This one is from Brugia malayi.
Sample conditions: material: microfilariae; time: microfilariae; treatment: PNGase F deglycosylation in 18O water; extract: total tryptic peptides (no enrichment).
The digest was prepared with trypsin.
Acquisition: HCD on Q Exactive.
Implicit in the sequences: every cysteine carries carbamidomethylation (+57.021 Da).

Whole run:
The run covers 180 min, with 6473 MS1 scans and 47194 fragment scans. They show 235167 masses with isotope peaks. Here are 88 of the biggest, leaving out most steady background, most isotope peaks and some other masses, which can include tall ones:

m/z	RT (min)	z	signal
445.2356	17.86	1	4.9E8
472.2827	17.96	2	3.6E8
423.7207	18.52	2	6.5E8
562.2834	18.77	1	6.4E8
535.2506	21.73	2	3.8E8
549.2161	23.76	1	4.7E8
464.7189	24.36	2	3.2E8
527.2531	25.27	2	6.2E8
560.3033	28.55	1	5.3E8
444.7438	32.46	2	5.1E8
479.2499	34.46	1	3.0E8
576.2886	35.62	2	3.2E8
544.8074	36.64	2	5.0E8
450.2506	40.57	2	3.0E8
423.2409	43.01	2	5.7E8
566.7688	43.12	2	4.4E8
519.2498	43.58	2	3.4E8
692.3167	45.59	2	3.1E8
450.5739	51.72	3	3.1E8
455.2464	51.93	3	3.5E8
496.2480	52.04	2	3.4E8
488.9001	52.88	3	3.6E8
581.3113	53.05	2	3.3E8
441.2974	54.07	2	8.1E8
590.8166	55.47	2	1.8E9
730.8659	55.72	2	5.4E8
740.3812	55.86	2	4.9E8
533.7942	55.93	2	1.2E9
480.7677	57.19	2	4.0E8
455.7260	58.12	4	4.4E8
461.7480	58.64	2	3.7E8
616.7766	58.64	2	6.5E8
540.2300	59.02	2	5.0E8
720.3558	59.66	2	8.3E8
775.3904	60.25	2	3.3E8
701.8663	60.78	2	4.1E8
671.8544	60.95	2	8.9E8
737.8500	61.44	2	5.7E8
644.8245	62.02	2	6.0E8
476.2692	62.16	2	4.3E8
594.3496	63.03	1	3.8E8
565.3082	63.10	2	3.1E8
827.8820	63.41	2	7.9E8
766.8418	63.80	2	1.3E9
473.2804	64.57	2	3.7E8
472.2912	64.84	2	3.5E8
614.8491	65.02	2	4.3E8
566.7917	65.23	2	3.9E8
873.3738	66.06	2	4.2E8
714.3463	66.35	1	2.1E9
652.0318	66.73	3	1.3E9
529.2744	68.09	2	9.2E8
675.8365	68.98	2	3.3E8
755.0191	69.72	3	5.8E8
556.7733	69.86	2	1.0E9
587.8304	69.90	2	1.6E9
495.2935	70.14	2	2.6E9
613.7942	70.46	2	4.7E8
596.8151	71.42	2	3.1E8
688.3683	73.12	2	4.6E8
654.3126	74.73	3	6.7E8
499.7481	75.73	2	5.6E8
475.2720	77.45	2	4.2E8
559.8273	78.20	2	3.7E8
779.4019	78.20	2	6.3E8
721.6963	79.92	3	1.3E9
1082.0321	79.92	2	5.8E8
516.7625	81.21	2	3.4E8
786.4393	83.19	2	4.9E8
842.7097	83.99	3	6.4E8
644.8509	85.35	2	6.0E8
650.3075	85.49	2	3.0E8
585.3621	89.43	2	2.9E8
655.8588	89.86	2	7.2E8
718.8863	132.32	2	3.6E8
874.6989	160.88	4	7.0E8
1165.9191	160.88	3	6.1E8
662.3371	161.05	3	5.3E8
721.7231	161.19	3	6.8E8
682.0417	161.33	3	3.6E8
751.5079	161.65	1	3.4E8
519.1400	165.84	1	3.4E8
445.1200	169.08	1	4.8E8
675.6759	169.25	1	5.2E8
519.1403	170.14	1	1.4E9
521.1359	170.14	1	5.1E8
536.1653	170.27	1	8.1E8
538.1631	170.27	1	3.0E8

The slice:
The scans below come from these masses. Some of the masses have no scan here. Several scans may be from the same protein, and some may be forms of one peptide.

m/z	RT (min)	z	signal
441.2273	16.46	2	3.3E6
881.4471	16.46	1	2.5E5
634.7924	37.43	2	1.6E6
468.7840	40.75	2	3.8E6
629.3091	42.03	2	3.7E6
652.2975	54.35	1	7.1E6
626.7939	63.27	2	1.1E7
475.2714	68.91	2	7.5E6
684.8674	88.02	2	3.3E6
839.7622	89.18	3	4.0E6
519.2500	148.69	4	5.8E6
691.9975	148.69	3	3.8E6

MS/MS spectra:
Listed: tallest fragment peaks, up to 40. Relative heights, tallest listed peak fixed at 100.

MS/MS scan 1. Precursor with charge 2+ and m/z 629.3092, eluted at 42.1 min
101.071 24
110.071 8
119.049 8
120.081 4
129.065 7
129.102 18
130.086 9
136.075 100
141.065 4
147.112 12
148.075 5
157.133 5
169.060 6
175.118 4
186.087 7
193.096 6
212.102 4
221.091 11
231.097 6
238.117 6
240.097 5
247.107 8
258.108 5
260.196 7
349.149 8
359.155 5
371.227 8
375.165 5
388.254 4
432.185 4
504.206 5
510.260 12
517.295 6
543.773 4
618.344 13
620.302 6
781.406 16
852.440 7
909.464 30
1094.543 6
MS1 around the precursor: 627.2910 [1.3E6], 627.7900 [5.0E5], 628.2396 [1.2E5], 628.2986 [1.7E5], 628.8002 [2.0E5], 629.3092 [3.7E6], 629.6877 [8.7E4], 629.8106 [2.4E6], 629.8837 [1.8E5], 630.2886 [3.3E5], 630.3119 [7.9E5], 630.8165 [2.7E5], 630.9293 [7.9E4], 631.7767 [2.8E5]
Labelled peaks: 147.112 (y_1), 260.196 (y_2), 388.254 (y_3), 517.295 (y_4), 618.344 (y_5), 781.406 (y_6), 852.440 (y_7), 909.464 (y_8), 1094.543 (y_10), 221.091 (b_2), 349.149 (b_3), 129.102 (y_1-H2O), 130.086 (y_1-NH3), 371.227 (y_3-NH3), 510.260 (y_9-H2O++), 193.096 (a_2), 620.302 (prec-H2O++), 129.065 (GA internal), 186.087 (GQ internal), 231.097 (TE internal), 240.097 (EQ-H2O internal), 258.108 (EQ internal), 359.155 (TEQ internal), 101.071 (Imm-Q), 136.075 (Imm-Y)
Proposed sequence: YGQGAYTEQLK, probability 0.99
Protein: 26S proteasome regulatory subunit 7 (bma-rpt-1, A0A1U7F1I5)

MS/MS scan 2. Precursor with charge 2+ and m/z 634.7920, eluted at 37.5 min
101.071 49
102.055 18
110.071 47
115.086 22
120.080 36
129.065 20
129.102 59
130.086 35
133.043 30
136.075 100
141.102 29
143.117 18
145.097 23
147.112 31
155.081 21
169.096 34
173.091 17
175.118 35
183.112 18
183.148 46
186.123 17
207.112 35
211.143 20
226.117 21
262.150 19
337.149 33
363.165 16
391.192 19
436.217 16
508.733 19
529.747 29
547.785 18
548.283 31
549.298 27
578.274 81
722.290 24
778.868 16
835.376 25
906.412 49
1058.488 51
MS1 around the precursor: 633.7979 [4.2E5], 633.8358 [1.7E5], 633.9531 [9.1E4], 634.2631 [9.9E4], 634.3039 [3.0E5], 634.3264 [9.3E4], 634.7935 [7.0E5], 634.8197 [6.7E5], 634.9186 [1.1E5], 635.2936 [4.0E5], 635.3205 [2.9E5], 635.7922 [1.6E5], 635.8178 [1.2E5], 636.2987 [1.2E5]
Labelled peaks: 175.118 (y_1), 262.150 (y_2), 391.192 (y_3), 722.290 (y_6), 835.376 (y_7), 906.412 (y_8), 363.165 (b_3), 508.733 (y_9-H2O++), 207.112 (a_2), 101.071 (Imm-Q), 102.055 (Imm-E), 136.075 (Imm-Y)
Proposed sequence: AYQALTDDESR, probability 0.99
Protein: BMA-DNJ-29 (bma-dnj-29, A0A1U7F4E3)

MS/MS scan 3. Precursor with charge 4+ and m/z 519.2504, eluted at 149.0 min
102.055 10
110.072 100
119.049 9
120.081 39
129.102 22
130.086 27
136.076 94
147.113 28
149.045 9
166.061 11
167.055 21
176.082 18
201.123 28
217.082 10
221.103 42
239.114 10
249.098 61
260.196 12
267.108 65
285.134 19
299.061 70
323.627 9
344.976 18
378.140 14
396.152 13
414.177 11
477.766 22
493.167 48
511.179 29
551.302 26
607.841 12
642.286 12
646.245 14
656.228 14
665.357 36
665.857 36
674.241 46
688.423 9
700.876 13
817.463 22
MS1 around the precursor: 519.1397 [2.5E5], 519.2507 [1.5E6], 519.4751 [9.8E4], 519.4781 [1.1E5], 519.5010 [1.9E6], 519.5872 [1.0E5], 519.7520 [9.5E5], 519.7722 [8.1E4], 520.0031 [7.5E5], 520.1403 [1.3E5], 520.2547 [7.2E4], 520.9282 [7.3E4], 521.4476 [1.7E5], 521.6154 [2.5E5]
Labelled peaks: 147.113 (y_1), 260.196 (y_2), 688.423 (y_6), 817.463 (y_7), 477.766 (y_8++), 551.302 (y_9++), 607.841 (y_10++), 665.357 (y_11++), 700.876 (y_12++), 267.108 (b_2), 396.152 (b_3), 511.179 (b_4), 674.241 (b_5), 129.102 (y_1-H2O), 130.086 (y_1-NH3), 249.098 (b_2-H2O), 378.140 (b_3-H2O), 493.167 (b_4-H2O), 656.228 (b_5-H2O), 102.055 (a_1), 239.114 (a_2), 646.245 (a_5), 217.082 (SE internal), 285.134 (FH internal), 414.177 (FHE internal), 110.072 (Imm-H), 120.081 (Imm-F), 136.076 (Imm-Y), 665.857 (y_11++ isotope)
Proposed sequence: EHEDYADLFHEVSELIK, probability 0.99
Protein: Bm14022 (Bm14022, A0A1P6BMR6)

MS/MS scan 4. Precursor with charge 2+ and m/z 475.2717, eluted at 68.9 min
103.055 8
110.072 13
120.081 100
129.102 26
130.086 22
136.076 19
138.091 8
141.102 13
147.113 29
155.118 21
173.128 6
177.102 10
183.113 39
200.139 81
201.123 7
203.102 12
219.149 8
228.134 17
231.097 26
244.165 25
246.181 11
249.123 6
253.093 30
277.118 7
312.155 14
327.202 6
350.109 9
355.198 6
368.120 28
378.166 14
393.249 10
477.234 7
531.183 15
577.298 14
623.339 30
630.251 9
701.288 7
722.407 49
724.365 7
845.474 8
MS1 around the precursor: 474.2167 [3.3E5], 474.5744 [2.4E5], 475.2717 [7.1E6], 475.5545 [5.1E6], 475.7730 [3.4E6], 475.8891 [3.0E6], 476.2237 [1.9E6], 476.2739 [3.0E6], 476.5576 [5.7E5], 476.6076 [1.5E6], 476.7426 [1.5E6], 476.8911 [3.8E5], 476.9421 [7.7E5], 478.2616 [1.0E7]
Labelled peaks: 147.113 (y_1), 246.181 (y_2), 393.249 (y_3), 623.339 (y_5), 722.407 (y_6), 228.134 (b_2), 327.202 (b_3), 129.102 (y_1-H2O), 130.086 (y_1-NH3), 200.139 (a_2), 173.128 (VT-CO internal), 183.113 (VT-H2O internal), 201.123 (VT internal), 203.102 (TE-CO internal), 231.097 (TE internal), 249.123 (EF-CO internal), 277.118 (EF internal), 378.166 (TEF internal), 477.234 (VTEF internal), 120.081 (Imm-F)
Proposed sequence: NLVTEFVK, probability 0.99
Protein: Bm8934 (Bm8934, A0A0H5S3G8)

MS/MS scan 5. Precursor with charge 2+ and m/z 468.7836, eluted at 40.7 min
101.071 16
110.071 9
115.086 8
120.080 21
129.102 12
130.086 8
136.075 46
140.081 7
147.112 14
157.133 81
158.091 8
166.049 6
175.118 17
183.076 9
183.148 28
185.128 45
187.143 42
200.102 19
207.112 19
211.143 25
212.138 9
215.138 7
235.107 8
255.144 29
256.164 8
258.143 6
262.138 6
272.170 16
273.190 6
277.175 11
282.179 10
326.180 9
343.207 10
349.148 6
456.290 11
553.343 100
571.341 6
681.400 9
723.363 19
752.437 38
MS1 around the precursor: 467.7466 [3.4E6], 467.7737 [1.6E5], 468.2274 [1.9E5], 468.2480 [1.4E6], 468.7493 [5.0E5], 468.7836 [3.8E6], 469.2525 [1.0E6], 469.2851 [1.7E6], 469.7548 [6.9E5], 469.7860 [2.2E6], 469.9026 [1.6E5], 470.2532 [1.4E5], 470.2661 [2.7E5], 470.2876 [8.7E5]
Labelled peaks: 175.118 (y_1), 272.170 (y_2), 343.207 (y_3), 456.290 (y_4), 553.343 (y_5), 277.175 (y_5++), 681.400 (y_6), 752.437 (y_7), 185.128 (b_2), 256.164 (b_3), 158.091 (y_1-NH3), 255.144 (y_2-NH3), 326.180 (y_3-NH3), 157.133 (a_2), 183.148 (PL-CO internal), 200.102 (AQ internal), 211.143 (PL internal), 282.179 (PLA internal), 101.071 (Imm-Q)
Proposed sequence: AIAQPLAPR, probability 0.99
Protein: Bm14022 (Bm14022, A0A1P6BMR6)

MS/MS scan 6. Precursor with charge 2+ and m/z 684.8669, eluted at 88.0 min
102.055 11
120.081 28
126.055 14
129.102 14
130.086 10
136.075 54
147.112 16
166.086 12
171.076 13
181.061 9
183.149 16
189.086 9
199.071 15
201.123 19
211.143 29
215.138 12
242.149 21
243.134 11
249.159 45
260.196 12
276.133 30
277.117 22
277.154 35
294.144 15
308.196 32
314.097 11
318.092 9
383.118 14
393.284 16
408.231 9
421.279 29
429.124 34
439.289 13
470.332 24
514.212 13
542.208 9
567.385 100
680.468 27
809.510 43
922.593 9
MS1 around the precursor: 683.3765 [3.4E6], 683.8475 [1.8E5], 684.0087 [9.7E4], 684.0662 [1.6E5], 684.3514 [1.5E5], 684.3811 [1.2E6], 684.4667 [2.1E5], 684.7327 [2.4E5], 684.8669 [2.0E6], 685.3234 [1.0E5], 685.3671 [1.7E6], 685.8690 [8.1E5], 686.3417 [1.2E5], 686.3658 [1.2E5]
Labelled peaks: 147.112 (y_1), 260.196 (y_2), 470.332 (y_4), 567.385 (y_5), 680.468 (y_6), 809.510 (y_7), 922.593 (y_8), 129.102 (y_1-H2O), 130.086 (y_1-NH3), 199.071 (b_2-H2O), 314.097 (b_3-H2O), 429.124 (b_4-H2O), 542.208 (b_5-H2O), 102.055 (a_1), 189.086 (a_2), 308.196 (LPP internal), 318.092 (SDD internal), 421.279 (LPPL internal)
Proposed sequence: ESDDIELPPLIK, probability 0.99
Protein: BMA-DNJ-29 (bma-dnj-29, A0A1U7F4E3)

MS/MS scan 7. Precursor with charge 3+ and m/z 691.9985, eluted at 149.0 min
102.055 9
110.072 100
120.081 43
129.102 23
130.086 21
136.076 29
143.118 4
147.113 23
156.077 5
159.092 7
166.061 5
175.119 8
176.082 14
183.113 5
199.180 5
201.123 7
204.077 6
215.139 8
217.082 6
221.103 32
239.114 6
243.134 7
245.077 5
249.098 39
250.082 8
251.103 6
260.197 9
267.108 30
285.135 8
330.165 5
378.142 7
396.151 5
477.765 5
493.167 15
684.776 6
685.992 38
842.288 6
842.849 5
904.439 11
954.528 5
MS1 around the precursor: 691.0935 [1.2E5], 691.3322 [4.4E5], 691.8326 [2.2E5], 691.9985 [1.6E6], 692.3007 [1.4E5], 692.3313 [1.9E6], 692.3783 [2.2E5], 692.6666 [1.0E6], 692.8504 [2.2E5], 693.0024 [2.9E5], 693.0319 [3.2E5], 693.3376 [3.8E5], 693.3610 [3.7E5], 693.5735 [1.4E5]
The same neutral mass as scan 3, at another charge and at about the same time. Shared peaks include scan 3's b_2, b_3, y_1, y_2 and y_8++.
Labelled peaks: 147.113 (y_1), 260.197 (y_2), 954.528 (y_8), 477.765 (y_8++), 904.439 (y_15++), 267.108 (b_2), 396.151 (b_3), 129.102 (y_1-H2O), 130.086 (y_1-NH3), 249.098 (b_2-H2O), 378.142 (b_3-H2O), 493.167 (b_4-H2O), 842.288 (b_7-H2O), 684.776 (b_11-H2O++), 102.055 (a_1), 239.114 (a_2), 685.992 (prec-H2O+++), 215.139 (EL-CO internal), 217.082 (SE internal), 243.134 (EL internal), 245.077 (ED internal), 285.135 (FH internal), 330.165 (SEL internal), 110.072 (Imm-H), 120.081 (Imm-F), 136.076 (Imm-Y)
Proposed sequence: EHEDYADLFHEVSELIK, probability 0.90
Protein: Bm14022 (Bm14022, A0A1P6BMR6)

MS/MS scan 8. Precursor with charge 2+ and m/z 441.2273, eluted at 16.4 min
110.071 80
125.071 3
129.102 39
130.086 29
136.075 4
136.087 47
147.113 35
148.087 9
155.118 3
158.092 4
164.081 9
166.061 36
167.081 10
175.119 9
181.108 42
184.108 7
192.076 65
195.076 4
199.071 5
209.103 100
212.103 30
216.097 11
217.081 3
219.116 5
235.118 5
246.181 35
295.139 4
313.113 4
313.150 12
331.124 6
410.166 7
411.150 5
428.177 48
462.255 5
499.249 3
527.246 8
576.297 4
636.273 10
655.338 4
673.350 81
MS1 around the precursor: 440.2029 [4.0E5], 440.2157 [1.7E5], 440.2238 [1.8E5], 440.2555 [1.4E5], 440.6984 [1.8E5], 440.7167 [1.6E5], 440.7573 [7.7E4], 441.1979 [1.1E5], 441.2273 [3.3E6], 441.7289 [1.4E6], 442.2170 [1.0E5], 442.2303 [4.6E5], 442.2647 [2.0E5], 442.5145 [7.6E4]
Labelled peaks: 147.113 (y_1), 246.181 (y_2), 462.255 (y_4), 576.297 (y_5), 673.350 (y_6), 209.103 (b_2), 636.273 (b_6), 129.102 (y_1-H2O), 130.086 (y_1-NH3), 655.338 (y_6-H2O), 181.108 (a_2), 184.108 (PN-CO internal), 199.071 (TD-H2O internal), 212.103 (PN internal), 216.097 (NT internal), 217.081 (TD internal), 235.118 (HP internal), 295.139 (PNT-H2O internal), 313.113 (NTD-H2O internal), 313.150 (PNT internal), 331.124 (NTD internal), 428.177 (PNTD internal), 527.246 (PNTDV internal), 110.071 (Imm-H)
Proposed sequence: AHPNTDVK, probability 0.99
Protein: Bm14022 (Bm14022, A0A1P6BMR6)

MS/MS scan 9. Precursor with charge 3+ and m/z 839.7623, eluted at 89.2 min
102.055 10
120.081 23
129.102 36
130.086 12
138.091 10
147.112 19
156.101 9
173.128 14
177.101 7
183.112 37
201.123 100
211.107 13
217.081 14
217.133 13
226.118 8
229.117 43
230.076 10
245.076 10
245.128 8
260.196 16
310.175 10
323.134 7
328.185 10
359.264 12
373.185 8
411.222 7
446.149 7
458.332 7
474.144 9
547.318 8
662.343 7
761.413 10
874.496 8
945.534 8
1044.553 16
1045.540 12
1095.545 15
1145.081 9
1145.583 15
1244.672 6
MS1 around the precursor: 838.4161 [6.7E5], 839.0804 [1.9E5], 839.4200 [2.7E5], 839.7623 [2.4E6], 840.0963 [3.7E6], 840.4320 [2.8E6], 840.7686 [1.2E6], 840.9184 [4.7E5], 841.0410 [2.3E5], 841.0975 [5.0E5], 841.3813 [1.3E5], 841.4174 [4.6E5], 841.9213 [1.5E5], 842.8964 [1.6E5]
Labelled peaks: 147.112 (y_1), 260.196 (y_2), 359.264 (y_3), 458.332 (y_4), 1044.553 (y_9), 1244.672 (y_11), 1095.545 (y_19++), 1145.081 (y_20++), 229.117 (b_2), 328.185 (b_3), 129.102 (y_1-H2O), 130.086 (y_1-NH3), 211.107 (b_2-H2O), 310.175 (b_3-H2O), 411.222 (b_4-H2O), 102.055 (a_1), 201.123 (a_2), 217.081 (TD internal), 217.133 (PF-CO internal), 230.076 (DN internal), 245.076 (DE internal), 245.128 (PF internal), 373.185 (PFQ internal), 446.149 (TDND internal), 474.144 (DEND internal), 120.081 (Imm-F), 1145.583 (y_20++ isotope)
Proposed sequence: EVVTDNDKPFQSLDENDIVVLK, probability 0.90
Protein: 26S proteasome regulatory subunit 7 (bma-rpt-1, A0A1U7F1I5)

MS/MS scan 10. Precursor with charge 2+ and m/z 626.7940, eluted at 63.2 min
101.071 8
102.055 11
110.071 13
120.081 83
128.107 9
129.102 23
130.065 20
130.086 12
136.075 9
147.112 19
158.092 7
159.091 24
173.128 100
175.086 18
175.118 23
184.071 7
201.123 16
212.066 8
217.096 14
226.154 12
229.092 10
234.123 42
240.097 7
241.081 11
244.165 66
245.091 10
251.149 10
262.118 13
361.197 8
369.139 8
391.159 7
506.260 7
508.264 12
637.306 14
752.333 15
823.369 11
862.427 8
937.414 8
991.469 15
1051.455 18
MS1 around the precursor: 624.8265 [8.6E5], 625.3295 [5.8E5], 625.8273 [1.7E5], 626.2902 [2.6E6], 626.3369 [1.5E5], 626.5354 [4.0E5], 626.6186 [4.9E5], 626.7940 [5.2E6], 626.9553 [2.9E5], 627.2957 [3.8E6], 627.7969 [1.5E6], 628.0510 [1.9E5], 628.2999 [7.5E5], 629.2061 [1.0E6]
Labelled peaks: 147.112 (y_1), 244.165 (y_2), 506.260 (y_4), 862.427 (y_7), 991.469 (y_8), 262.118 (b_2), 391.159 (b_3), 129.102 (y_1-H2O), 130.086 (y_1-NH3), 226.154 (y_2-H2O), 245.091 (b_2-NH3), 234.123 (a_2), 101.071 (Imm-Q), 102.055 (Imm-E), 120.081 (Imm-F)
Proposed sequence: NFEEQVFDPK, probability 0.99
Protein: Bm8934 (Bm8934, A0A0H5S3G8)

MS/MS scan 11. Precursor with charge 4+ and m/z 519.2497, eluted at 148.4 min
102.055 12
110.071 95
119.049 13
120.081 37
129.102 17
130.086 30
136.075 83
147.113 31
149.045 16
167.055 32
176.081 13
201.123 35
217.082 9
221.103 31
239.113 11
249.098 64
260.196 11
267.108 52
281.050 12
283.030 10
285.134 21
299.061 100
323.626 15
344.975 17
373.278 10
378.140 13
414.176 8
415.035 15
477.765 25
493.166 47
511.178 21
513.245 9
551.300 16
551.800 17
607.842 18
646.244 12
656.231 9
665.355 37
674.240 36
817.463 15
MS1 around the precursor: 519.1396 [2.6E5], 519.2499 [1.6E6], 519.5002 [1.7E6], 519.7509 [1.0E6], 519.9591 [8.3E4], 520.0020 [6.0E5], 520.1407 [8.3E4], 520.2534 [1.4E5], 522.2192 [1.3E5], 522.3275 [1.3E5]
Same precursor as scan 3. Recurring here: that scan's b_5, y_1, y_2, y_7, y_8++, y_9++, y_10++ and y_11++.
Labelled peaks: 147.113 (y_1), 260.196 (y_2), 373.278 (y_3), 817.463 (y_7), 477.765 (y_8++), 551.300 (y_9++), 607.842 (y_10++), 665.355 (y_11++), 267.108 (b_2), 511.178 (b_4), 674.240 (b_5), 129.102 (y_1-H2O), 130.086 (y_1-NH3), 249.098 (b_2-H2O), 378.140 (b_3-H2O), 493.166 (b_4-H2O), 656.231 (b_5-H2O), 102.055 (a_1), 239.113 (a_2), 646.244 (a_5), 217.082 (SE internal), 285.134 (FH internal), 414.176 (FHE internal), 513.245 (DLFH internal), 110.071 (Imm-H), 120.081 (Imm-F), 136.075 (Imm-Y), 551.800 (y_9++ isotope)
Proposed sequence: EHEDYADLFHEVSELIK, probability 0.99
Protein: Bm14022 (Bm14022, A0A1P6BMR6)

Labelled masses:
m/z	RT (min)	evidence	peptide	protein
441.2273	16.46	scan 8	AHPNTDVK	Bm14022 (A0A1P6BMR6)
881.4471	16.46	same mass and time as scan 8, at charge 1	AHPNTDVK	Bm14022 (A0A1P6BMR6)
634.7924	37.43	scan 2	AYQALTDDESR	bma-dnj-29
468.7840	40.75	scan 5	AIAQPLAPR	Bm14022 (A0A1P6BMR6)
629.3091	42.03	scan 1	YGQGAYTEQLK	bma-rpt-1
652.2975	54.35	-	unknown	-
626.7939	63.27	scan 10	NFEEQVFDPK	Bm8934 (A0A0H5S3G8)
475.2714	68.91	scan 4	NLVTEFVK	Bm8934 (A0A0H5S3G8)
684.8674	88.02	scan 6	ESDDIELPPLIK	bma-dnj-29
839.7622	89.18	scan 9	EVVTDNDKPFQSLDENDIVVLK	bma-rpt-1
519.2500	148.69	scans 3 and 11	EHEDYADLFHEVSELIK	Bm14022 (A0A1P6BMR6)
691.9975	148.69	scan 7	EHEDYADLFHEVSELIK	Bm14022 (A0A1P6BMR6)

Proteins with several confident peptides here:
- Scans 1 and 9: 2 peptides of 26S proteasome regulatory subunit 7 (bma-rpt-1, A0A1U7F1I5). These scans cover residues 15-36 and 38-48 of its 435 residues.
- Scans 2 and 6: 2 peptides of BMA-DNJ-29 (bma-dnj-29, A0A1U7F4E3). These scans cover residues 148-158 and 268-279 of its 748 residues.
- Scans 3, 5, 7, 8 and 11: 3 peptides of Bm14022 (Bm14022, A0A1P6BMR6). These scans cover residues 6-13, 55-63 and 154-170 of its 176 residues.
- Scans 4 and 10: 2 peptides of Bm8934 (Bm8934, A0A0H5S3G8). These scans cover residues 26-33 and 168-177 of its 312 residues.